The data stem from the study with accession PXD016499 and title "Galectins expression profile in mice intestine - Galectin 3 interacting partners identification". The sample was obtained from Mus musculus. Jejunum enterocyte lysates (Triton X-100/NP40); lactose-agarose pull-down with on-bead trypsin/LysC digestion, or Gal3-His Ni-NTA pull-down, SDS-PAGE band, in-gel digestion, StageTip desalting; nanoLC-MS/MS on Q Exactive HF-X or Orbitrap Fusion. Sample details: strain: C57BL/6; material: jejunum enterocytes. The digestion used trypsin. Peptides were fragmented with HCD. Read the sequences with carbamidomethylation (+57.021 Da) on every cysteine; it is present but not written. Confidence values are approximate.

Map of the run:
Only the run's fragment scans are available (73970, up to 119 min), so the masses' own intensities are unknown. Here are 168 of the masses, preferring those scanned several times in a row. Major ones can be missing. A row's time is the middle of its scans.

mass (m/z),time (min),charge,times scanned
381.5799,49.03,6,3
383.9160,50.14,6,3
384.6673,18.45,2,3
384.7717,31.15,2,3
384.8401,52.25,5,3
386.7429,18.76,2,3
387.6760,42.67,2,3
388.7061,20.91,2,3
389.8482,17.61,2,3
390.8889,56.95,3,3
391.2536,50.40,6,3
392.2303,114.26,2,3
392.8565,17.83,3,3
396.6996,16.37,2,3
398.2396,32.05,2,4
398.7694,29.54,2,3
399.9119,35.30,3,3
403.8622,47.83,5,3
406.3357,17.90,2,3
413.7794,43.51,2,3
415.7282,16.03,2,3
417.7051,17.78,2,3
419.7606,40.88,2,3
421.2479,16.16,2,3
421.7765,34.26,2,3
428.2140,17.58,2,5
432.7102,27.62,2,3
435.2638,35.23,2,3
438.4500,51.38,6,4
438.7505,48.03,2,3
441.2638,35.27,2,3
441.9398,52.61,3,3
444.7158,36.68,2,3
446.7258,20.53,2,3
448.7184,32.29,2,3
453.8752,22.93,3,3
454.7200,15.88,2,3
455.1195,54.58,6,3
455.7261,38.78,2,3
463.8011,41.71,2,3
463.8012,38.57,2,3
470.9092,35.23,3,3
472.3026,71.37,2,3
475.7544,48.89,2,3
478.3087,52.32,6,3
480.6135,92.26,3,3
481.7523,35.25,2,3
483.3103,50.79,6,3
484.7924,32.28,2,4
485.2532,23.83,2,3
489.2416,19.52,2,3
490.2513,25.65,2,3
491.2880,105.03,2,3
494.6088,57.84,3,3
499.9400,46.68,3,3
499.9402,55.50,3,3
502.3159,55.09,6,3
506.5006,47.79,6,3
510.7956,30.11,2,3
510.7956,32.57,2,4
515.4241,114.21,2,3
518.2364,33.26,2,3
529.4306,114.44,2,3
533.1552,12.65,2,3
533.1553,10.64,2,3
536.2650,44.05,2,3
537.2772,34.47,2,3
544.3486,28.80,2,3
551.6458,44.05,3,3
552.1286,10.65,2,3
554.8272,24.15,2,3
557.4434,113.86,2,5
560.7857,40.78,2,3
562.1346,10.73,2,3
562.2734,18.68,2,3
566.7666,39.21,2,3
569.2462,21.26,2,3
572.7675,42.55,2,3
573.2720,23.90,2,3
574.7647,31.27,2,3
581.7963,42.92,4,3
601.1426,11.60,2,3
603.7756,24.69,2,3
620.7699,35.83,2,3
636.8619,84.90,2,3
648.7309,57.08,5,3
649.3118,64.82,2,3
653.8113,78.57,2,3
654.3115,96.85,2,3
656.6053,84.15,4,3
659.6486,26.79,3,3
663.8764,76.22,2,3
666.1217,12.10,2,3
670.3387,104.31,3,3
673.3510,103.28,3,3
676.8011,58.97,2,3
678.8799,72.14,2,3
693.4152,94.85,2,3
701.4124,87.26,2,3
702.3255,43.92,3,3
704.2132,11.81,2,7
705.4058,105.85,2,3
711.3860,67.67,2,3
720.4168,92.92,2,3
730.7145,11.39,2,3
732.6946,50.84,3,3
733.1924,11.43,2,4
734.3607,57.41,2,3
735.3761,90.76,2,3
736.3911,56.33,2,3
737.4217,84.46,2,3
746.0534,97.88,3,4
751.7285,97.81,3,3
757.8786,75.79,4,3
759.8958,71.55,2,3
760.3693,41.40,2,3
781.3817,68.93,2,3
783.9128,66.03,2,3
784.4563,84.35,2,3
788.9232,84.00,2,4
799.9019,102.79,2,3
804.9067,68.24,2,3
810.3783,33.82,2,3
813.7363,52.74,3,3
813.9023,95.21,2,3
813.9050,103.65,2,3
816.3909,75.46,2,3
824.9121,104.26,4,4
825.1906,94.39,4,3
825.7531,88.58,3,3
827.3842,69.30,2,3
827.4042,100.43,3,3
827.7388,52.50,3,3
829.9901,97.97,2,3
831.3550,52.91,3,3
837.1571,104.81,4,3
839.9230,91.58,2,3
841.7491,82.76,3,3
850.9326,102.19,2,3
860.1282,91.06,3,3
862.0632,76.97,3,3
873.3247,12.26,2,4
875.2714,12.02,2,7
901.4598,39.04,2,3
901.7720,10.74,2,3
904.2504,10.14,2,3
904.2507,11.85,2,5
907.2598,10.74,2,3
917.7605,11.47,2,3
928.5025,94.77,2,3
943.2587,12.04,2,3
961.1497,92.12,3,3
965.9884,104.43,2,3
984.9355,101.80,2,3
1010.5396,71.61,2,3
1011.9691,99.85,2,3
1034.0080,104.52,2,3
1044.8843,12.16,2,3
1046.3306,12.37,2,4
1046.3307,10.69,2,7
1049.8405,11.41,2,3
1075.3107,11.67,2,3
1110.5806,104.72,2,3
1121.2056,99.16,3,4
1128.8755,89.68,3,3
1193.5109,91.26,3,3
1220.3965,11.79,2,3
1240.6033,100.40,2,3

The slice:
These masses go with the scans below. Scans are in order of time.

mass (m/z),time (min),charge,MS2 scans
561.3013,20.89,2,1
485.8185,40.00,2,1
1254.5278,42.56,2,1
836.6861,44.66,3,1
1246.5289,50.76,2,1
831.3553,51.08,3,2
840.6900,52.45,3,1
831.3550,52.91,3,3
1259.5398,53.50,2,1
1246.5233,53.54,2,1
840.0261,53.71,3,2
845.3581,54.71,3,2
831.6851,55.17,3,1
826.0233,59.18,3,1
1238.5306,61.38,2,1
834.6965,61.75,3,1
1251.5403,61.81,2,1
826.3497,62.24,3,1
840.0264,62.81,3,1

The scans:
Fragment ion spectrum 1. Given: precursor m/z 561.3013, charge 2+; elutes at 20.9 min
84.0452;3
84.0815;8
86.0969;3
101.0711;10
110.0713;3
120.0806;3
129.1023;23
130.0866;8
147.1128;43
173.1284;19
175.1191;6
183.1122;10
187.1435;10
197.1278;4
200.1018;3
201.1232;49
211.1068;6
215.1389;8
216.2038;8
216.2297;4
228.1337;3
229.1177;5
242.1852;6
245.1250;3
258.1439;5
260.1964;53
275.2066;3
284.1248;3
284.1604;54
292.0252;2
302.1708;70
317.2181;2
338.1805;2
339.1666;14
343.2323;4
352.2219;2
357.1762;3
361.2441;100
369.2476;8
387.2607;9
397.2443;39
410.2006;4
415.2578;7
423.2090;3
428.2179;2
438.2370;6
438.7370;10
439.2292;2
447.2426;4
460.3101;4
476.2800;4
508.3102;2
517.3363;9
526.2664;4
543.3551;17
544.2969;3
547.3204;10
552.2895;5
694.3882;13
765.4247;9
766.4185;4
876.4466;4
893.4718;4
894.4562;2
Candidate: EVQAFASNKK
Confidence in the match: very strong
Matched peaks: 201.1232: a(2) | 147.1128: y(1) | 129.1023: y(1)-H2O | 339.1666: b(3)-H2O | 694.3882: y(6) | 547.3204: y(5) | 438.7370: y(8)-NH3(2+) | 101.0711: imm Q | 765.4247: y(7) | 130.0866: y(1)-NH3 | 84.0815: imm K-NH3 | 438.2370: y(8)-H2O(2+) | 211.1068: b(2)-H2O | 229.1177: b(2) | 552.2895: precursor-H2O(2+) | 893.4718: y(8) | 410.2006: b(4)-H2O | 447.2426: y(8)(2+) | 876.4466: y(8)-NH3 | 476.2800: y(4) | 275.2066: y(2) | 84.0452: imm E-H2O | 120.0806: imm F | 357.1762: b(3) | 428.2179: b(4)

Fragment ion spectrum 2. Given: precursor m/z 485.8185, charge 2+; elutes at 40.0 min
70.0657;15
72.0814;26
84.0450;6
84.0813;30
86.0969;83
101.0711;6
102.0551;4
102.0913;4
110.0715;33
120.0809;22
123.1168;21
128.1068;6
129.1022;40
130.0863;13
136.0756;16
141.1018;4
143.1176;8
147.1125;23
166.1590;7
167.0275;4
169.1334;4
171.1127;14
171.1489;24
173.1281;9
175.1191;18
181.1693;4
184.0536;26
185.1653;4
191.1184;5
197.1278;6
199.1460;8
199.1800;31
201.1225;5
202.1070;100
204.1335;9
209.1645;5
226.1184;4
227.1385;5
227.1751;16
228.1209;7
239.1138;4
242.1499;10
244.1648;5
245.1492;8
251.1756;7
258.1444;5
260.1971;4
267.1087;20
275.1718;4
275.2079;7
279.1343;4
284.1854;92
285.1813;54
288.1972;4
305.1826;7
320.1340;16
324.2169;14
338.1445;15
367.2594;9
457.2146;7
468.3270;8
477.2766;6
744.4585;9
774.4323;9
Candidate: LIIQLDKK
Confidence in the match: strong
Also possible: LLLEKNLK - very weak
More than one peptide fits the precursor and some of the fragments.
Matched peaks, assuming the first: 86.0969: imm L/I | 129.1022: y(1)-H2O | 199.1800: a(2) | 84.0813: imm K-NH3 | 147.1125: y(1) | 227.1751: b(2) | 130.0863: y(1)-NH3 | 744.4585: y(6) | 275.2079: y(2) | 84.0450: imm Q-NH3 | 101.0711: imm Q | 209.1645: b(2)-H2O

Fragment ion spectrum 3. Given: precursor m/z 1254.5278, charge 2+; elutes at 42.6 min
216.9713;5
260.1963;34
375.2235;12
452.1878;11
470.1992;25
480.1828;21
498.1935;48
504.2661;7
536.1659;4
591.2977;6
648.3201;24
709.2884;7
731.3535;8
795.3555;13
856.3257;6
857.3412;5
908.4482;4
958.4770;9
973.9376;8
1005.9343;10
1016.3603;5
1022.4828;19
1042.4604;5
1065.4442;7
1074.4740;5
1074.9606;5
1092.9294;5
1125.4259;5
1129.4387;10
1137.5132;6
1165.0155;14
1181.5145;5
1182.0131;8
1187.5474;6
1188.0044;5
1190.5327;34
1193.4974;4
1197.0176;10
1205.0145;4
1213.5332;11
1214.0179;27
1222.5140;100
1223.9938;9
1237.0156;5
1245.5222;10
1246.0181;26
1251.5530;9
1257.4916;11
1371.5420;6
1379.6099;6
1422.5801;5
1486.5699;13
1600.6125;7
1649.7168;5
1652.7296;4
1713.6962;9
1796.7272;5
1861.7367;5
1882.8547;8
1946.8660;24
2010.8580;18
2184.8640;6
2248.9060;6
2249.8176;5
Candidate: DGTSHPNM(ox)CLQNDNLM(ox)GSEDLK
Confidence in the match: very strong
Matched peaks: 498.1935: b(5) | 260.1963: y(2) | 1246.0181: precursor-NH3(2+) | 470.1992: a(5) | 648.3201: y(6) | 1946.8660: y(17)-CH4SO | 480.1828: b(5)-H2O | 1022.4828: y(9) | 2010.8580: y(17) | 1165.0155: y(21)-CH4SO(2+) | 795.3555: y(7) | 1486.5699: b(13) | 375.2235: y(3) | 1257.4916: b(11) | 1245.5222: precursor-H2O(2+) | 1005.9343: y(17)(2+) | 1197.0176: y(21)(2+) | 1129.4387: b(10) | 1251.5530: y(11) | 1713.6962: b(15) | 731.3535: y(7)-CH4SO | 973.9376: y(17)-CH4SO(2+) | 504.2661: y(4) | 1600.6125: b(14) | 709.2884: b(7) | 1065.4442: b(10)-CH4SO | 591.2977: y(5) | 1187.5474: y(11)-CH4SO | 1137.5132: y(10) | 1371.5420: b(12) | 1379.6099: y(12) | 856.3257: b(8) | 2184.8640: b(20)-CH4SO | 1422.5801: b(13)-CH4SO | 1796.7272: b(16)-CH4SO | 1016.3603: b(9) | 1188.0044: y(21)-H2O(2+) | 1193.4974: b(11)-CH4SO | 1652.7296: y(14) | 908.4482: y(8)

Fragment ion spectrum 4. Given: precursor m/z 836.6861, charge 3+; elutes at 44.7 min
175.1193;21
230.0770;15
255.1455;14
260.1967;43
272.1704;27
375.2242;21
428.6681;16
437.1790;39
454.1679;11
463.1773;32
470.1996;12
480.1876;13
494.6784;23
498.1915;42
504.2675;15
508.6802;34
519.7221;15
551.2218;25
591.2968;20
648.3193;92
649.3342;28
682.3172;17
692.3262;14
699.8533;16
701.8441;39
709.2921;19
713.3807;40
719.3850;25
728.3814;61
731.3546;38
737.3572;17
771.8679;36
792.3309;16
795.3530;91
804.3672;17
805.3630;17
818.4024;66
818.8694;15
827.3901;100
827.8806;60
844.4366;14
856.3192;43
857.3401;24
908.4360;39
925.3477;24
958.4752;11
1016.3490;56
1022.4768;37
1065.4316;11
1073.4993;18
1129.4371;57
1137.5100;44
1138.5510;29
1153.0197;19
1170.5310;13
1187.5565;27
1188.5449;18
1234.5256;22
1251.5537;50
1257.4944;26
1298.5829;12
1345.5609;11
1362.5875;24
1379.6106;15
Same neutral mass as scan 3, in a different charge state, but 2 min later. The peaks in common include that scan's y(5), y(6), y(7), y(8), y(9), y(10), y(11) and y(12).
Candidate: DGTSHPNM(ox)CLQNDNLM(ox)GSEDLK
Confidence in the match: very strong
Matched peaks: 648.3193: y(6) | 795.3530: y(7) | 1129.4371: b(10) | 1016.3490: b(9) | 1251.5537: y(11) | 1137.5100: y(10) | 260.1967: y(2) | 856.3192: b(8) | 498.1915: b(5) | 908.4360: y(8) | 731.3546: y(7)-CH4SO | 1022.4768: y(9) | 508.6802: b(9)(2+) | 1187.5565: y(11)-CH4SO | 1257.4944: b(11) | 857.3401: b(15)(2+) | 1362.5875: y(12)-NH3 | 1234.5256: y(11)-NH3 | 375.2242: y(3) | 591.2968: y(5) | 709.2921: b(7) | 428.6681: b(8)(2+) | 504.2675: y(4) | 1379.6106: y(12) | 230.0770: internal ND | 844.4366: y(8)-CH4SO | 480.1876: b(5)-H2O | 470.1996: a(5) | 958.4752: y(9)-CH4SO | 1065.4316: b(10)-CH4SO

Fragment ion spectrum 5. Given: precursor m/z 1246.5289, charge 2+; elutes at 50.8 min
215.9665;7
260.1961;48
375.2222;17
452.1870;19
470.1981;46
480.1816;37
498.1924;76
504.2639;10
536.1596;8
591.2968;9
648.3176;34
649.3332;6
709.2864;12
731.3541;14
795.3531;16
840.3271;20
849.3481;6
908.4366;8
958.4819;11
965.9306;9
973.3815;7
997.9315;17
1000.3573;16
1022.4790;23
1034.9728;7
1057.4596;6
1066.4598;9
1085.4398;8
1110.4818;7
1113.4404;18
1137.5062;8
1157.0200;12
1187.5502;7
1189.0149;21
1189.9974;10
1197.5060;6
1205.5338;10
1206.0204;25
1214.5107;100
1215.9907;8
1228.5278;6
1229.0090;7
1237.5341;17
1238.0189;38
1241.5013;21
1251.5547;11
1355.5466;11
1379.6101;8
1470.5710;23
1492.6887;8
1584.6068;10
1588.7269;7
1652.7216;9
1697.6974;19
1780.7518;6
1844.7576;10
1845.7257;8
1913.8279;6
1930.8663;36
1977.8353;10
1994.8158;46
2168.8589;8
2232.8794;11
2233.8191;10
Compared with scan 4, the neutral mass is about 15.99 Da lighter. Shared peaks include scan 4's y(5), y(6), y(7), y(8), y(9), y(10), y(11) and y(12). Moved by the same mass, divided by the ion's charge: that scan's b(8) to 840.3271, b(9) to 1000.3573, b(10) to 1113.4404, b(11) to 1241.5013, b(15)(2+) to 849.3481.
Candidate: DGTSHPNMCLQNDNLM(ox)GSEDLK
Confidence in the match: very strong
Matched peaks: 498.1924: b(5) | 260.1961: y(2) | 470.1981: a(5) | 1238.0189: precursor-NH3(2+) | 480.1816: b(5)-H2O | 1930.8663: y(17)-CH4SO | 648.3176: y(6) | 1022.4790: y(9) | 1470.5710: b(13) | 1241.5013: b(11) | 1189.0149: y(21)(2+) | 840.3271: b(8) | 1697.6974: b(15) | 1113.4404: b(10) | 375.2222: y(3) | 997.9315: y(17)(2+) | 795.3531: y(7) | 1000.3573: b(9) | 731.3541: y(7)-CH4SO | 709.2864: b(7) | 1251.5547: y(11) | 1355.5466: b(12) | 958.4819: y(9)-CH4SO | 504.2639: y(4) | 1977.8353: y(17)-NH3 | 1584.6068: b(14) | 965.9306: y(17)-CH4SO(2+) | 1652.7216: y(14) | 1066.4598: y(18)(2+) | 591.2968: y(5) | 1085.4398: a(10) | 1379.6101: y(12) | 2168.8589: b(20)-CH4SO | 1137.5062: y(10) | 908.4366: y(8) | 1492.6887: y(13) | 1187.5502: y(11)-CH4SO | 1588.7269: y(14)-CH4SO | 849.3481: b(15)(2+) | 1057.4596: y(18)-H2O(2+)

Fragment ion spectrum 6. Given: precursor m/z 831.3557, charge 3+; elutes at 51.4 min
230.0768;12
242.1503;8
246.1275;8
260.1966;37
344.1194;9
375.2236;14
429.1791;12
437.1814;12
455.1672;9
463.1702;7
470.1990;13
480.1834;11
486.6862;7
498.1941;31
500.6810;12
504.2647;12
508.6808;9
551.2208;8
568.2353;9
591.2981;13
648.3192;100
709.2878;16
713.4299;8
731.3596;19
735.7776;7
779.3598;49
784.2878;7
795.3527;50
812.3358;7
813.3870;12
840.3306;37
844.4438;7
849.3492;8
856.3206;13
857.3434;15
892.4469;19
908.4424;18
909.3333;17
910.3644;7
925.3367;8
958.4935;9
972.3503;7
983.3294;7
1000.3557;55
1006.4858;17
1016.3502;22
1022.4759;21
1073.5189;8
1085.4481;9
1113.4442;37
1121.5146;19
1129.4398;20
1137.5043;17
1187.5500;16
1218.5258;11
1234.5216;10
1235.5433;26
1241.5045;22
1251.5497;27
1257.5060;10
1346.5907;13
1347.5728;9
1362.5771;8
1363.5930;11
Same neutral mass as scan 5, at another charge. Recurring here: that scan's y(4), y(5), y(6), y(7), y(8), y(9), y(10) and y(11).
Candidate: DGTSHPNMCLQNDNLM(ox)GSEDLK
Confidence in the match: strong
Matched peaks: 648.3192: y(6) | 1000.3557: b(9) | 795.3527: y(7) | 840.3306: b(8) | 260.1966: y(2) | 1113.4442: b(10) | 498.1941: b(5) | 1251.5497: y(11) | 1241.5045: b(11) | 1022.4759: y(9) | 731.3596: y(7)-CH4SO | 908.4424: y(8) | 1137.5043: y(10) | 709.2878: b(7) | 1187.5500: y(11)-CH4SO | 375.2236: y(3) | 591.2981: y(5) | 470.1990: a(5) | 500.6810: b(9)(2+) | 504.2647: y(4) | 230.0768: internal ND | 480.1834: b(5)-H2O | 1234.5216: y(11)-NH3 | 344.1194: internal NDN | 1085.4481: a(10) | 1362.5771: y(12)-NH3 | 242.1503: internal LQ | 849.3492: b(15)(2+) | 844.4438: y(8)-CH4SO | 812.3358: a(8) | 983.3294: b(9)-NH3

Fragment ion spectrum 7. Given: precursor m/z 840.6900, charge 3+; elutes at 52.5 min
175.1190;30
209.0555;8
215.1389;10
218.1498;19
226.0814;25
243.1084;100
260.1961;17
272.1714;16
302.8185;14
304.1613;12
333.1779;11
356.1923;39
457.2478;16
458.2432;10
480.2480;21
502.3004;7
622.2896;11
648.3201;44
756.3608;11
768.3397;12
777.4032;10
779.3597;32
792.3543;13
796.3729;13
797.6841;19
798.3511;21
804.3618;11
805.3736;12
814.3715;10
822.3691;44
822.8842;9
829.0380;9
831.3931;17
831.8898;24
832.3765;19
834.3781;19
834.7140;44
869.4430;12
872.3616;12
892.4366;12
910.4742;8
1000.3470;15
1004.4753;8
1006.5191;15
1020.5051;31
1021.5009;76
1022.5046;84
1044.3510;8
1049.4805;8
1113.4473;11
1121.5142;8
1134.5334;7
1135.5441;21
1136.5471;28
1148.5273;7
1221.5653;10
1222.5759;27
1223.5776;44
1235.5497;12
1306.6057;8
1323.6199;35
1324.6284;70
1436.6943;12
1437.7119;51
Candidate: DGTS(fo)HPNM(ox)CLQNDNLMGSEDLK
Confidence in the match: very weak
Also possible: DGT(fo)SHPNM(ox)CLQNDNLMGSEDLK - very weak; (fo)-DGTSHPNM(ox)CLQNDNLMGSEDLK - very weak
The site of the modification is ambiguous.
Matched peaks, assuming the first: 648.3201: y(6) | 779.3597: y(7) | 260.1961: y(2) | 892.4366: y(8) | 1235.5497: y(11) | 1044.3510: b(9) | 1121.5142: y(10)

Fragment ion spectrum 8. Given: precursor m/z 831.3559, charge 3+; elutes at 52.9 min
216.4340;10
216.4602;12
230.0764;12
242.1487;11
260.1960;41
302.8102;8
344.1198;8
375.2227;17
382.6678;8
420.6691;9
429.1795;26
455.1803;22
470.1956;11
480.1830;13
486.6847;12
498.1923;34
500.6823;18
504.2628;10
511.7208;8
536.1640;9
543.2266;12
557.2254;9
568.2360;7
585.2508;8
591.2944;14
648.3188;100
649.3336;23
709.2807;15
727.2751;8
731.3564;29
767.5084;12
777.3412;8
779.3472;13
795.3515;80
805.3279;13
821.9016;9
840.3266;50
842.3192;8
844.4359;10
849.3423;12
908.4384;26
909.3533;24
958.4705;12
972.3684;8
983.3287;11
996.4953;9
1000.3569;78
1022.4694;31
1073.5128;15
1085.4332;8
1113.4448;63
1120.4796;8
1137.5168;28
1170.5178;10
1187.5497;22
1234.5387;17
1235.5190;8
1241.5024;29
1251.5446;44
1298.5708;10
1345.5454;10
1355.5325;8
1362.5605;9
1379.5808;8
Same precursor as scan 6. Recurring here: that scan's y(4), y(5), y(6), y(7), y(8), y(9), y(10) and y(11).
Candidate: DGTSHPNMCLQNDNLM(ox)GSEDLK
Confidence in the match: very strong
Matched peaks: 648.3188: y(6) | 795.3515: y(7) | 1000.3569: b(9) | 1113.4448: b(10) | 840.3266: b(8) | 1251.5446: y(11) | 260.1960: y(2) | 498.1923: b(5) | 1022.4694: y(9) | 1241.5024: b(11) | 731.3564: y(7)-CH4SO | 1137.5168: y(10) | 908.4384: y(8) | 1187.5497: y(11)-CH4SO | 500.6823: b(9)(2+) | 375.2227: y(3) | 1234.5387: y(11)-NH3 | 709.2807: b(7) | 1073.5128: y(10)-CH4SO | 591.2944: y(5) | 480.1830: b(5)-H2O | 849.3423: b(15)(2+) | 230.0764: internal ND | 470.1956: a(5) | 983.3287: b(9)-NH3 | 242.1487: internal LQ | 844.4359: y(8)-CH4SO | 504.2628: y(4) | 557.2254: b(10)(2+) | 420.6691: b(8)(2+) | 1362.5605: y(12)-NH3 | 344.1198: internal NDN | 972.3684: a(9) | 727.2751: b(13)-NH3(2+) | 1120.4796: y(10)-NH3 | 777.3412: y(7)-H2O | 1355.5325: b(12)

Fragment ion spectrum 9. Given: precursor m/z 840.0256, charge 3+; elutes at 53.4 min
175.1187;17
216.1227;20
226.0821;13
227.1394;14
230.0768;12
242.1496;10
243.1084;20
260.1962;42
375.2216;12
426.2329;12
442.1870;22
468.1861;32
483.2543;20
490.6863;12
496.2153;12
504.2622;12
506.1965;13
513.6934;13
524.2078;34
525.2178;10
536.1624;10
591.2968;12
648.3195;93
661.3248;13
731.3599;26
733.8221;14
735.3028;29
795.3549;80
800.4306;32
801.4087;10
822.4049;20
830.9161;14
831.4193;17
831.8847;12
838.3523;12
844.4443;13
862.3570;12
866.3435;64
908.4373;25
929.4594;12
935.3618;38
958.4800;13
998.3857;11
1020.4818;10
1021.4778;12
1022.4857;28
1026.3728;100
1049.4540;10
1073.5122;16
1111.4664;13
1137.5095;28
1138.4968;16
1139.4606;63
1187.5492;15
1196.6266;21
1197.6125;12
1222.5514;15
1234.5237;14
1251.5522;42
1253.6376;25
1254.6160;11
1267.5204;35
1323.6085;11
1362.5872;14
Against scan 3, the neutral mass is about 10.01 Da heavier. Recurring here: scan 3's y(4), y(5), y(6), y(7), y(8), y(9), y(10) and y(11). Shifted by that mass: scan 3's b(8) to 866.3435, b(9) to 1026.3728, b(10) to 1139.4606, b(11) to 1267.5204.
Candidate: (+26)-DGTSHPNMCLQNDNLM(ox)GSEDLK
Confidence in the match: moderate
Matched peaks: 1026.3728: b(9) | 648.3195: y(6) | 795.3549: y(7) | 866.3435: b(8) | 1139.4606: b(10) | 260.1962: y(2) | 1251.5522: y(11) | 1267.5204: b(11) | 524.2078: b(5) | 735.3028: b(7) | 1022.4857: y(9) | 1137.5095: y(10) | 731.3599: y(7)-CH4SO | 908.4373: y(8) | 243.1084: internal QN | 1073.5122: y(10)-CH4SO | 1187.5492: y(11)-CH4SO | 1362.5872: y(12)-NH3 | 1234.5237: y(11)-NH3 | 506.1965: b(5)-H2O | 844.4443: y(8)-CH4SO | 958.4800: y(9)-CH4SO | 1111.4664: a(10) | 513.6934: b(9)(2+) | 591.2968: y(5) | 838.3523: a(8) | 504.2622: y(4) | 230.0768: internal ND | 862.3570: b(15)(2+) | 375.2216: y(3) | 496.2153: a(5) | 998.3857: a(9) | 242.1496: internal LQ

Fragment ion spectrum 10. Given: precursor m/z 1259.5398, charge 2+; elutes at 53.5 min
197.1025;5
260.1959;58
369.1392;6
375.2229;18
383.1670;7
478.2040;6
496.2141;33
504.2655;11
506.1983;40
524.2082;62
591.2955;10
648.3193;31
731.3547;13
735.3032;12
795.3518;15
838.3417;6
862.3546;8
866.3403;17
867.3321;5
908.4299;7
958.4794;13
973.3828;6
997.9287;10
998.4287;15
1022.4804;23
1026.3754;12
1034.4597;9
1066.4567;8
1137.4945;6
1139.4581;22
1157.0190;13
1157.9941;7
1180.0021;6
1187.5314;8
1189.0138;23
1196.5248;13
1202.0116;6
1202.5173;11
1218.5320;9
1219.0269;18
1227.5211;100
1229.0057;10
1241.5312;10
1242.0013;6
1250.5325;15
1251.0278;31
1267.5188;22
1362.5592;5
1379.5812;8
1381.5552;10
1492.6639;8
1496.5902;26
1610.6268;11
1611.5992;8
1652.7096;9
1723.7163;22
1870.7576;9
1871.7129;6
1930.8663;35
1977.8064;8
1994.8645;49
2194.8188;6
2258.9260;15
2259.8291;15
Against scan 3, this peptide measures about 10.02 Da heavier. The peaks in common include scan 3's y(4), y(5), y(6), y(7), y(8), y(9), y(10) and y(14). Moved by the same mass: that scan's b(8) to 866.3403, b(9) to 1026.3754, b(10) to 1139.4581, b(11) to 1267.5188, b(12) to 1381.5552.
Candidate: (+26)-DGTSHPNMCLQNDNLM(ox)GSEDLK
Confidence in the match: weak
Matched peaks: 524.2082: b(5) | 260.1959: y(2) | 1994.8645: y(17) | 506.1983: b(5)-H2O | 1930.8663: y(17)-CH4SO | 496.2141: a(5) | 1251.0278: precursor-NH3(2+) | 648.3193: y(6) | 1496.5902: b(13) | 1022.4804: y(9) | 1189.0138: y(21)(2+) | 1139.4581: b(10) | 1267.5188: b(11) | 1723.7163: b(15) | 375.2229: y(3) | 866.3403: b(8) | 795.3518: y(7) | 998.4287: y(17)(2+) isotope | 1250.5325: precursor-H2O(2+) | 731.3547: y(7)-CH4SO | 1157.0190: y(21)-CH4SO(2+) | 958.4794: y(9)-CH4SO | 735.3032: b(7) | 1026.3754: b(9) | 1610.6268: b(14) | 504.2655: y(4) | 591.2955: y(5) | 997.9287: y(17)(2+) | 1381.5552: b(12) | 1034.4597: y(18)-CH4SO(2+) | 1870.7576: b(16) | 1652.7096: y(14) | 1977.8064: y(17)-NH3 | 862.3546: b(15)(2+) | 1066.4567: y(18)(2+) | 383.1670: internal GTSH | 908.4299: y(8) | 369.1392: b(4)-H2O | 1137.4945: y(10) | 1180.0021: y(21)-H2O(2+) | 1362.5592: y(12)-NH3

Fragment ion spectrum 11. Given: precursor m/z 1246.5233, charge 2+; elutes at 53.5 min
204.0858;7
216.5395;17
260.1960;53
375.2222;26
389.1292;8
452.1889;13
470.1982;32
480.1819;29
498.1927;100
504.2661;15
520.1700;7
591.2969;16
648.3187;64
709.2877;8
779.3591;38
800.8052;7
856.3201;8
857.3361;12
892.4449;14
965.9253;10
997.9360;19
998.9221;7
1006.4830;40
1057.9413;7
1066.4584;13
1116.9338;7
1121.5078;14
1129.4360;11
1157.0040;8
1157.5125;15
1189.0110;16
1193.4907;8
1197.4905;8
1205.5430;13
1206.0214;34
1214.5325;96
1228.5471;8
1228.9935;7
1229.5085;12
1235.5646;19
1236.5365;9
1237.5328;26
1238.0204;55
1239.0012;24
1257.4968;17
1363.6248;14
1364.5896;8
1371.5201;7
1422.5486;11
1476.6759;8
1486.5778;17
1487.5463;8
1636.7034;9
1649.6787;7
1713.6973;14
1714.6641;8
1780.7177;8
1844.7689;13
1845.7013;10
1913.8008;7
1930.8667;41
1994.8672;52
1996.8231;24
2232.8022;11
Same precursor as scan 5, but 3 min later. A modification may sit on another residue here, which would move the fragments between the two sites. Shared peaks include that scan's y(2), y(3), y(4), y(5), y(6), y(17)(2+), y(18)(2+) and y(21)(2+).
Candidate: DGTSHPNM(ox)CLQNDNLMGSEDLK
Confidence in the match: very strong
Matched peaks: 498.1927: b(5) | 1214.5325: precursor-CH4SO(2+) | 648.3187: y(6) | 1238.0204: precursor-NH3(2+) | 260.1960: y(2) | 1994.8672: y(17) | 1930.8667: y(17)-CH4SO | 1006.4830: y(9) | 779.3591: y(7) | 470.1982: a(5) | 480.1819: b(5)-H2O | 1237.5328: precursor-H2O(2+) | 375.2222: y(3) | 997.9360: y(17)(2+) | 1235.5646: y(11) | 1486.5778: b(13) | 1257.4968: b(11) | 1189.0110: y(21)(2+) | 591.2969: y(5) | 504.2661: y(4) | 1157.5125: y(21)-CH4SO(2+) isotope | 1363.6248: y(12) | 1121.5078: y(10) | 1713.6973: b(15) | 892.4449: y(8) | 1066.4584: y(18)(2+) | 857.3361: b(15)(2+) | 1129.4360: b(10) | 1636.7034: y(14) | 1476.6759: y(13) | 709.2877: b(7) | 389.1292: internal GSED | 1157.0040: y(21)-CH4SO(2+) | 1193.4907: b(11)-CH4SO | 856.3201: b(8) | 800.8052: b(14)(2+) | 1371.5201: b(12) | 1057.9413: y(18)-NH3(2+) | 1116.9338: b(20)(2+)

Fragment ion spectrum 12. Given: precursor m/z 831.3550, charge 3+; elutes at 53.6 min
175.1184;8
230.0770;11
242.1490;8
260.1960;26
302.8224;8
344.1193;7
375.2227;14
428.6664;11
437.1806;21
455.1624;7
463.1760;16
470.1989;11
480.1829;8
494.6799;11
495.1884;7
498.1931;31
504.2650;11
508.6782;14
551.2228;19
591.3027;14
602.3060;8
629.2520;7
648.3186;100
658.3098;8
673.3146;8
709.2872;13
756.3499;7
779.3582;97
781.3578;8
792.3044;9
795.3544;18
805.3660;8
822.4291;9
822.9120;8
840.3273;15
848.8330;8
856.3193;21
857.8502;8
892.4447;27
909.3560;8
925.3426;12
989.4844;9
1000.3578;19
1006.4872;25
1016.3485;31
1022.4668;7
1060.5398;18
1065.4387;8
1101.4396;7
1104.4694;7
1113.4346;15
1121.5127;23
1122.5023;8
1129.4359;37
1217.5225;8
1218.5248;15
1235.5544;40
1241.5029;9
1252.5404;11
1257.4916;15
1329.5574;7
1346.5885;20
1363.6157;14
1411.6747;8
Same neutral mass as scan 5, at another charge, but 3 min later. A modification may sit on another residue here, which would move the fragments between the two sites. The peaks in common include that scan's b(5), b(7), y(2), y(3), y(4), y(5) and y(6).
Candidate: DGTSHPNM(ox)CLQNDNLMGSEDLK
Confidence in the match: very strong
Matched peaks: 648.3186: y(6) | 779.3582: y(7) | 1235.5544: y(11) | 1129.4359: b(10) | 1016.3485: b(9) | 498.1931: b(5) | 892.4447: y(8) | 260.1960: y(2) | 1006.4872: y(9) | 1121.5127: y(10) | 856.3193: b(8) | 1346.5885: y(12)-NH3 | 1257.4916: b(11) | 1218.5248: y(11)-NH3 | 508.6782: b(9)(2+) | 375.2227: y(3) | 1363.6157: y(12) | 591.3027: y(5) | 709.2872: b(7) | 230.0770: internal ND | 470.1989: a(5) | 504.2650: y(4) | 428.6664: b(8)(2+) | 848.8330: b(15)-NH3(2+) | 1065.4387: b(10)-CH4SO | 480.1829: b(5)-H2O | 242.1490: internal LQ | 344.1193: internal NDN | 629.2520: b(11)(2+) | 1101.4396: a(10)

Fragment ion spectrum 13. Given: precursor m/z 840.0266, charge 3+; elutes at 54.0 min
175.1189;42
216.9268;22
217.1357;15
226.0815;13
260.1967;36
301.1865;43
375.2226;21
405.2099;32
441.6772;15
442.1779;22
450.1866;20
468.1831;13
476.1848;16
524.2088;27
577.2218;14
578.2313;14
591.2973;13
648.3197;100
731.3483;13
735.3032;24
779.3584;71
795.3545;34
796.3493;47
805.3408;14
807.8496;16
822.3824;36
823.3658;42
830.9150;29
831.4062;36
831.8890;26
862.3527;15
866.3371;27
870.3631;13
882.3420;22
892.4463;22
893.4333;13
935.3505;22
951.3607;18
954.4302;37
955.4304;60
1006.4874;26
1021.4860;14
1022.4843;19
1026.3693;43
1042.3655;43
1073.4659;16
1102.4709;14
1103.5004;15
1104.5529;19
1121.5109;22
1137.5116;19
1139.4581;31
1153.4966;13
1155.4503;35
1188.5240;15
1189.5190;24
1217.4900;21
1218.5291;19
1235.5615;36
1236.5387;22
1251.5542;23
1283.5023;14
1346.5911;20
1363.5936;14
Candidate: (+26)-DGTSHPNM(ox)CLQNDNLMGSEDLK
Confidence in the match: very weak
Matched peaks: 648.3197: y(6) | 779.3584: y(7) | 1042.3655: b(9) | 260.1967: y(2) | 1235.5615: y(11) | 1155.4503: b(10) | 524.2088: b(5) | 1006.4874: y(9) | 735.3032: b(7) | 892.4463: y(8) | 882.3420: b(8) | 1121.5109: y(10) | 375.2226: y(3) | 1346.5911: y(12)-NH3 | 1218.5291: y(11)-NH3 | 441.6772: b(8)(2+) | 1103.5004: y(10)-H2O | 578.2313: b(10)(2+) | 1283.5023: b(11) | 870.3631: b(15)(2+) | 591.2973: y(5)

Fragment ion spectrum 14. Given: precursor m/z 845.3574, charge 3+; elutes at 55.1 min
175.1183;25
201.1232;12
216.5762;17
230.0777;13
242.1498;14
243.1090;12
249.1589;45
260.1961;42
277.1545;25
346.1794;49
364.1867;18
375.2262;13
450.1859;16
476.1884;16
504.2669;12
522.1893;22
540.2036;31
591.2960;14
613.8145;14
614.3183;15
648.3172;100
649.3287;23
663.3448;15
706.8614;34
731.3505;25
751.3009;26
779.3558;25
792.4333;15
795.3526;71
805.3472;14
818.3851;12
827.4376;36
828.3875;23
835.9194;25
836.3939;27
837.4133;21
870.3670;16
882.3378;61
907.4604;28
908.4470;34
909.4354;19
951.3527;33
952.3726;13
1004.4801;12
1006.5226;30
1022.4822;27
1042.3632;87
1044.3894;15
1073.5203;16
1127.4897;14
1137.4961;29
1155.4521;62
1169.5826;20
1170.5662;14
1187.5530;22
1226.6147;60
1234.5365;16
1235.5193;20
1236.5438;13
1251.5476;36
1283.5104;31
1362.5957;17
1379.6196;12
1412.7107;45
Relative to scan 3, the neutral mass is about 26.01 Da heavier. Recurring here: scan 3's y(5), y(6), y(7), y(8), y(9), y(10), y(11) and y(12). Shifted by that mass: scan 3's b(8) to 882.3378, b(9) to 1042.3632, b(10) to 1155.4521, b(11) to 1283.5104.
Candidate: (ac)-DGTSHPNMCLQNDNLM(ox)GSEDLK
Confidence in the match: weak
Matched peaks: 648.3172: y(6) | 1042.3632: b(9) | 795.3526: y(7) | 1155.4521: b(10) | 882.3378: b(8) | 260.1961: y(2) | 1251.5476: y(11) | 908.4470: y(8) | 540.2036: b(5) | 1283.5104: b(11) | 1137.4961: y(10) | 1022.4822: y(9) | 751.3009: b(7) | 731.3505: y(7)-CH4SO | 522.1893: b(5)-H2O | 1187.5530: y(11)-CH4SO | 1362.5957: y(12)-NH3 | 1234.5365: y(11)-NH3 | 870.3670: b(15)(2+) | 242.1498: internal LQ | 591.2960: y(5) | 230.0777: internal ND | 375.2262: y(3) | 1004.4801: y(9)-H2O | 243.1090: internal QN | 504.2669: y(4) | 1379.6196: y(12)

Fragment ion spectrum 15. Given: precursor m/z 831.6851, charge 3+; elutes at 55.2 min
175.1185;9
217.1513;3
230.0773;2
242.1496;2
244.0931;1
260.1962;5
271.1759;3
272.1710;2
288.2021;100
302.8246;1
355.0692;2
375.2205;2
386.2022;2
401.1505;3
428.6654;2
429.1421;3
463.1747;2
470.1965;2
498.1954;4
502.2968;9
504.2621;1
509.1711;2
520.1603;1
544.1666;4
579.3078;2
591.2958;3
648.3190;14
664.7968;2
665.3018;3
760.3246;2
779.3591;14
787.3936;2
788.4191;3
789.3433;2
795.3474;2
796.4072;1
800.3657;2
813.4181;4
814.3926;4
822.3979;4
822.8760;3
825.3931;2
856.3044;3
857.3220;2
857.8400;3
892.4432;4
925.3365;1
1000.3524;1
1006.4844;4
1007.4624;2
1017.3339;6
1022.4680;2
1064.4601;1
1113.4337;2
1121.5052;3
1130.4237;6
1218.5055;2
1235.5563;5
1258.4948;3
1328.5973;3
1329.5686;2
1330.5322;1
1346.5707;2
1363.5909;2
Compared with scan 8, this peptide measures about 0.99 Da heavier. Recurring here: that scan's b(5), y(2), y(3), y(4), y(5) and y(6).
Candidate: DGTSHPN(deam)M(ox)CLQNDNLMGSEDLK
Confidence in the match: strong
Also possible: DGTSHP(ox)N(deam)MCLQNDNLMGSEDLK - very weak
The site of the modification is ambiguous.
Matched peaks, assuming the first: 648.3190: y(6) | 779.3591: y(7) | 1017.3339: b(9) | 1130.4237: b(10) | 1235.5563: y(11) | 260.1962: y(2) | 892.4432: y(8) | 1006.4844: y(9) | 498.1954: b(5) | 1258.4948: b(11) | 1121.5052: y(10) | 857.8400: b(15)(2+) | 591.2958: y(5) | 1346.5707: y(12)-NH3 | 509.1711: b(9)(2+) | 375.2205: y(3) | 470.1965: a(5) | 504.2621: y(4)

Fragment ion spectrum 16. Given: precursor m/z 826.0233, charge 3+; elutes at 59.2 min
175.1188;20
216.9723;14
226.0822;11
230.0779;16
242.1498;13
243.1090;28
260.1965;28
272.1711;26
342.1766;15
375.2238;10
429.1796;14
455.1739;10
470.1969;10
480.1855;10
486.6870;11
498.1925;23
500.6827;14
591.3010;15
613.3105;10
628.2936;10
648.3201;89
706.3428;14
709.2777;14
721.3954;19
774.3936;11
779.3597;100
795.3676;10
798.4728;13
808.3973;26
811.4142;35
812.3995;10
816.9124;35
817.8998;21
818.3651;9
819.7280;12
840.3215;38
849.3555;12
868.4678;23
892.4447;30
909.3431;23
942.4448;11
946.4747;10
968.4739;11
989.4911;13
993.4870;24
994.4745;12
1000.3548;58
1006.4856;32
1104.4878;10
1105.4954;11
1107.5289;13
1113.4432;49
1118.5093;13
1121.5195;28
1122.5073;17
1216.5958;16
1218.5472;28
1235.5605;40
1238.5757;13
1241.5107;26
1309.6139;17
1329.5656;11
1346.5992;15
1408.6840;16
Relative to scan 11, the neutral mass is about 15.98 Da lighter. The peaks in common include that scan's y(3), y(5), y(6), y(7), y(8), y(9), y(10) and y(11). Moved by the same mass, divided by the ion's charge: that scan's b(8) to 840.3215, b(10) to 1113.4432, b(11) to 1241.5107, b(15)(2+) to 849.3555.
Candidate: DGTSHPNMCLQNDNLMGSEDLK
Confidence in the match: very strong
Matched peaks: 779.3597: y(7) | 648.3201: y(6) | 1000.3548: b(9) | 1113.4432: b(10) | 1235.5605: y(11) | 840.3215: b(8) | 1006.4856: y(9) | 892.4447: y(8) | 1218.5472: y(11)-NH3 | 1121.5195: y(10) | 260.1965: y(2) | 243.1090: internal QN | 1241.5107: b(11) | 498.1925: b(5) | 230.0779: internal ND | 1346.5992: y(12)-NH3 | 591.3010: y(5) | 709.2777: b(7) | 500.6827: b(9)(2+) | 242.1498: internal LQ | 849.3555: b(15)(2+) | 1105.4954: y(10)-NH3 isotope | 375.2238: y(3) | 470.1969: a(5) | 1104.4878: y(10)-NH3 | 480.1855: b(5)-H2O

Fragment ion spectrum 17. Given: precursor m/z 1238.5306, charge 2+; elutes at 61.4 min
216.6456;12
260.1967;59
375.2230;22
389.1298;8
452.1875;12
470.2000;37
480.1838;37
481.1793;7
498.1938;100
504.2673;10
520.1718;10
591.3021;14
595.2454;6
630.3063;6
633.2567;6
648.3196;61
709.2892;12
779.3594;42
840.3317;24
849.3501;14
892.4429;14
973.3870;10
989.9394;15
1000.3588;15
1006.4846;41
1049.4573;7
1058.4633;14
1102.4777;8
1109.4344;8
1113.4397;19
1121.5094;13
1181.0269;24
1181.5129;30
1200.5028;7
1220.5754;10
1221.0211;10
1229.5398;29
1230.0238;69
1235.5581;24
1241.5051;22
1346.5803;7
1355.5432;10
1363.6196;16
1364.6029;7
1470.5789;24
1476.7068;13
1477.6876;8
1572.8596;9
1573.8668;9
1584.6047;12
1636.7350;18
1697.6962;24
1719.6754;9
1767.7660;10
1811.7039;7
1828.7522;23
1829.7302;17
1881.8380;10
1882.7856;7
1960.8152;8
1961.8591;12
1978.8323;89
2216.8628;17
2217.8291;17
Same neutral mass as scan 16, at another charge, but 2 min later. Shared peaks include scan 16's y(3), y(5), y(6), y(7), y(8), y(9), y(10) and y(11).
Candidate: DGTSHPNMCLQNDNLMGSEDLK
Confidence in the match: very strong
Matched peaks: 498.1938: b(5) | 1230.0238: precursor-NH3(2+) | 648.3196: y(6) | 260.1967: y(2) | 779.3594: y(7) | 1006.4846: y(9) | 470.2000: a(5) | 480.1838: b(5)-H2O | 1229.5398: precursor-H2O(2+) | 1470.5789: b(13) | 840.3317: b(8) | 1697.6962: b(15) | 1181.0269: y(21)(2+) | 1235.5581: y(11) | 1828.7522: b(16) | 1241.5051: b(11) | 375.2230: y(3) | 1113.4397: b(10) | 1636.7350: y(14) | 2216.8628: b(20) | 1363.6196: y(12) | 989.9394: y(17)(2+) | 1000.3588: b(9) | 1058.4633: y(18)(2+) | 591.3021: y(5) | 849.3501: b(15)(2+) | 892.4429: y(8) | 1121.5094: y(10) | 1476.7068: y(13) | 709.2892: b(7) | 1961.8591: y(17)-NH3 | 1584.6047: b(14) | 504.2673: y(4) | 1881.8380: y(16) | 1355.5432: b(12) | 1767.7660: y(15) | 389.1298: internal GSED | 1049.4573: y(18)-H2O(2+) | 1346.5803: y(12)-NH3 | 1811.7039: b(16)-NH3 | 630.3063: y(6)-H2O | 595.2454: b(6)

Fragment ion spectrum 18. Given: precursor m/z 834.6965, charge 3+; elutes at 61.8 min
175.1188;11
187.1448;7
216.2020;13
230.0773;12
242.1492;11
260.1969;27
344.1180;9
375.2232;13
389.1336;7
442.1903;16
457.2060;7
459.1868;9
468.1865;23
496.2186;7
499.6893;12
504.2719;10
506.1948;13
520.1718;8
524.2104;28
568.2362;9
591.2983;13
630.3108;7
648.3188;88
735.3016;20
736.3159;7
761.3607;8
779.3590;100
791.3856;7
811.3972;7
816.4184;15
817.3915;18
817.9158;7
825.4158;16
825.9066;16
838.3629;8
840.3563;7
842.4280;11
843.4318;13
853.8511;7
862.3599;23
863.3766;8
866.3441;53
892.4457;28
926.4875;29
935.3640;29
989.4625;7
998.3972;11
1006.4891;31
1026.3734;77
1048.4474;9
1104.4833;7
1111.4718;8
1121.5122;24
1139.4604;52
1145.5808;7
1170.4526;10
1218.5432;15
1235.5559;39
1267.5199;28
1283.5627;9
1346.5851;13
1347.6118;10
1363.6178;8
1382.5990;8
Against scan 16, the neutral mass is about 26.02 Da heavier. Recurring here: that scan's y(3), y(5), y(6), y(7), y(8), y(9), y(10) and y(11). Moved by the same mass: scan 16's b(5) to 524.2104, b(7) to 735.3016, b(8) to 866.3441, b(9) to 1026.3734, b(10) to 1139.4604.
Candidate: (+26)-DGTSHPNMCLQNDNLMGSEDLK
Confidence in the match: moderate
Matched peaks: 779.3590: y(7) | 648.3188: y(6) | 1026.3734: b(9) | 866.3441: b(8) | 1139.4604: b(10) | 1235.5559: y(11) | 1006.4891: y(9) | 1267.5199: b(11) | 892.4457: y(8) | 524.2104: b(5) | 260.1969: y(2) | 1121.5122: y(10) | 862.3599: b(15)(2+) | 735.3016: b(7) | 591.2983: y(5) | 375.2232: y(3) | 1346.5851: y(12)-NH3 | 506.1948: b(5)-H2O | 230.0773: internal ND | 242.1492: internal LQ | 344.1180: internal NDN | 1363.6178: y(12) | 1111.4718: a(10) | 457.2060: internal NDNL | 496.2186: a(5) | 989.4625: y(9)-NH3 | 853.8511: b(15)-NH3(2+) | 630.3108: y(6)-H2O | 1104.4833: y(10)-NH3

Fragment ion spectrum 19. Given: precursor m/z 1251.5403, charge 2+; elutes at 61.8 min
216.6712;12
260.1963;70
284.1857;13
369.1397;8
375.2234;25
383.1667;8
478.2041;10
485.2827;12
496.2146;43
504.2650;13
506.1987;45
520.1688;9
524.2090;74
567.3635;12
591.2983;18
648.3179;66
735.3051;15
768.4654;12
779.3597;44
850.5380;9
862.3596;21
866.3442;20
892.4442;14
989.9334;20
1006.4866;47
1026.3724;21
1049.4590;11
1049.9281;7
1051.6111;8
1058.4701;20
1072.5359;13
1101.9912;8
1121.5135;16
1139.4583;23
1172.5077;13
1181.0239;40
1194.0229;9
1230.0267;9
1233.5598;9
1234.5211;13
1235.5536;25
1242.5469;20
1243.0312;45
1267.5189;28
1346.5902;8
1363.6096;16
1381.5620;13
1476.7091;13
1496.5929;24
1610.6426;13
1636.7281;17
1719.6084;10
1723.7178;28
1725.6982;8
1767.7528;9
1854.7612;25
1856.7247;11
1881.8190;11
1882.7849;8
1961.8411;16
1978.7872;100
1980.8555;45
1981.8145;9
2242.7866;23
Candidate: (+26)-DGTSHPNMCLQNDNLMGSEDLK
Confidence in the match: weak
Matched peaks: 524.2090: b(5) | 260.1963: y(2) | 648.3179: y(6) | 1006.4866: y(9) | 506.1987: b(5)-H2O | 1243.0312: precursor-NH3(2+) | 779.3597: y(7) | 496.2146: a(5) | 1181.0239: y(21)(2+) | 1723.7178: b(15) | 1267.5189: b(11) | 1854.7612: b(16) | 1235.5536: y(11) | 375.2234: y(3) | 1496.5929: b(13) | 1139.4583: b(10) | 862.3596: b(15)(2+) | 1026.3724: b(9) | 866.3442: b(8) | 1058.4701: y(18)(2+) | 989.9334: y(17)(2+) | 591.2983: y(5) | 1636.7281: y(14) | 1961.8411: y(17)-NH3 | 1121.5135: y(10) | 1363.6096: y(12) | 735.3051: b(7) | 892.4442: y(8) | 1476.7091: y(13) | 504.2650: y(4) | 1172.5077: y(21)-NH3(2+) | 1610.6426: b(14) | 1381.5620: b(12) | 1049.4590: y(18)-H2O(2+) | 1881.8190: y(16) | 1767.7528: y(15) | 1101.9912: y(19)(2+) | 1346.5902: y(12)-NH3 | 369.1397: b(4)-H2O | 383.1667: internal GTSH

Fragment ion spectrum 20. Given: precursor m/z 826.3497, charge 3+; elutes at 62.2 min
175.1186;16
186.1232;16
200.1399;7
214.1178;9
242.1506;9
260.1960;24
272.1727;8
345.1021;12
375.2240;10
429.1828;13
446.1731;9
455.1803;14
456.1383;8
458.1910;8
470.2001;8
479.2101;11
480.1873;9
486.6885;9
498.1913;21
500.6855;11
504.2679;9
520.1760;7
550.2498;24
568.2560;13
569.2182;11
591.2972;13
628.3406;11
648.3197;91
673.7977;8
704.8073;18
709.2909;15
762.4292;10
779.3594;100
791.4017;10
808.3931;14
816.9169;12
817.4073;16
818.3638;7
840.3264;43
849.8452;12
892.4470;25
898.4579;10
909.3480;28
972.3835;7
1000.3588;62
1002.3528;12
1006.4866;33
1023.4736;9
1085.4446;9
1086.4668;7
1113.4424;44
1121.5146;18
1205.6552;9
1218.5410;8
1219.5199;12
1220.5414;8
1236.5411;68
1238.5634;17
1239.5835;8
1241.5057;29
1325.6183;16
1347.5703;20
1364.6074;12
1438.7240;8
Against scan 16, this peptide measures about 0.98 Da heavier. The peaks in common include that scan's y(2), y(3), y(5), y(6), y(7), y(8), y(9) and y(10). Shifted by that mass, divided by the ion's charge: that scan's b(15)(2+) to 849.8452, y(11) to 1236.5411.
Candidate: DGTSHPNMCLQN(deam)DNLMGSEDLK
Confidence in the match: very strong
Matched peaks: 779.3594: y(7) | 648.3197: y(6) | 1236.5411: y(11) | 1000.3588: b(9) | 1113.4424: b(10) | 840.3264: b(8) | 1006.4866: y(9) | 1241.5057: b(11) | 892.4470: y(8) | 260.1960: y(2) | 498.1913: b(5) | 1347.5703: y(12)-NH3 | 1121.5146: y(10) | 709.2909: b(7) | 591.2972: y(5) | 849.8452: b(15)(2+) | 345.1021: internal N(deam)DN | 1364.6074: y(12) | 1219.5199: y(11)-NH3 | 500.6855: b(9)(2+) | 375.2240: y(3) | 242.1506: internal LQ | 1085.4446: a(10) | 504.2679: y(4) | 480.1873: b(5)-H2O | 1218.5410: y(11)-H2O | 673.7977: y(12)-H2O(2+) | 458.1910: internal N(deam)DNL | 470.2001: a(5)

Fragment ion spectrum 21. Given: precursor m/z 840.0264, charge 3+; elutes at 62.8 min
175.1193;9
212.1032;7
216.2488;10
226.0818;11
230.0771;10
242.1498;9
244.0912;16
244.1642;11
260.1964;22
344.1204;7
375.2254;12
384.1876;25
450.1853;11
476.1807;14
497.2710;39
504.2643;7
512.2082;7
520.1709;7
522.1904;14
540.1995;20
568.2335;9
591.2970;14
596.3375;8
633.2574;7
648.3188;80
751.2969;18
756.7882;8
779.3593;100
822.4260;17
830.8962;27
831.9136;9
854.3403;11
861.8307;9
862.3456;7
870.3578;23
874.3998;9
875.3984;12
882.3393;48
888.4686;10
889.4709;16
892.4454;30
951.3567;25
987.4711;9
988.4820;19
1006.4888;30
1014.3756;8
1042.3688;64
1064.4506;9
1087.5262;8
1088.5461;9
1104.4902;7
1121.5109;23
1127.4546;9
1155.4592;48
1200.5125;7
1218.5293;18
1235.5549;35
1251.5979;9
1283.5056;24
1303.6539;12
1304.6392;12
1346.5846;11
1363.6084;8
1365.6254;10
Compared with scan 16, the neutral mass is about 42.01 Da heavier. Shared peaks include that scan's y(3), y(5), y(6), y(7), y(8), y(9), y(10) and y(11). Shifted by that mass: scan 16's b(5) to 540.1995, b(7) to 751.2969, b(8) to 882.3393, b(9) to 1042.3688, b(10) to 1155.4592.
Candidate: (ac)-DGTSHPNMCLQNDNLMGSEDLK
Confidence in the match: moderate
Matched peaks: 779.3593: y(7) | 648.3188: y(6) | 1042.3688: b(9) | 882.3393: b(8) | 1155.4592: b(10) | 1235.5549: y(11) | 892.4454: y(8) | 1006.4888: y(9) | 1283.5056: b(11) | 1121.5109: y(10) | 870.3578: b(15)(2+) | 260.1964: y(2) | 540.1995: b(5) | 988.4820: y(9)-H2O | 751.2969: b(7) | 1218.5293: y(11)-NH3 | 522.1904: b(5)-H2O | 591.2970: y(5) | 375.2254: y(3) | 1346.5846: y(12)-NH3 | 854.3403: a(8) | 230.0771: internal ND | 242.1498: internal LQ | 1127.4546: a(10) | 1014.3756: a(9) | 1363.6084: y(12) | 756.7882: b(13)(2+) | 633.2574: b(11)-H2O(2+) | 504.2643: y(4) | 212.1032: internal PN | 512.2082: a(5) | 1104.4902: y(10)-NH3 | 344.1204: internal NDN

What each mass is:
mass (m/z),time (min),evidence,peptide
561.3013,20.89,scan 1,EVQAFASNKK
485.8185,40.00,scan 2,LIIQLDKK
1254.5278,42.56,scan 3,DGTSHPNM(ox)CLQNDNLM(ox)GSEDLK
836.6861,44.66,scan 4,DGTSHPNM(ox)CLQNDNLM(ox)GSEDLK
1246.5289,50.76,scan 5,DGTSHPNMCLQNDNLM(ox)GSEDLK
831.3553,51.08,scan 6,DGTSHPNMCLQNDNLM(ox)GSEDLK
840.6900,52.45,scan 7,DGTS(fo)HPNM(ox)CLQNDNLMGSEDLK (only a guess)
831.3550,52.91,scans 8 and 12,DGTSHPNMCLQNDNLM(ox)GSEDLK
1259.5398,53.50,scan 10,(+26)-DGTSHPNMCLQNDNLM(ox)GSEDLK (uncertain)
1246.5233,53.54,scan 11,DGTSHPNM(ox)CLQNDNLMGSEDLK
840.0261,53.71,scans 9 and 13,(+26)-DGTSHPNMCLQNDNLM(ox)GSEDLK (uncertain)
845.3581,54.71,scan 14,(ac)-DGTSHPNMCLQNDNLM(ox)GSEDLK (uncertain)
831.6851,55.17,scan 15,DGTSHPN(deam)M(ox)CLQNDNLMGSEDLK (site uncertain)
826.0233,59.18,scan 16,DGTSHPNMCLQNDNLMGSEDLK
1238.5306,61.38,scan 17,DGTSHPNMCLQNDNLMGSEDLK
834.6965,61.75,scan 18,(+26)-DGTSHPNMCLQNDNLMGSEDLK (uncertain)
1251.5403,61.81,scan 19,(+26)-DGTSHPNMCLQNDNLMGSEDLK (only a guess)
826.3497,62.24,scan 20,DGTSHPNMCLQN(deam)DNLMGSEDLK
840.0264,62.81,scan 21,(ac)-DGTSHPNMCLQNDNLMGSEDLK (uncertain)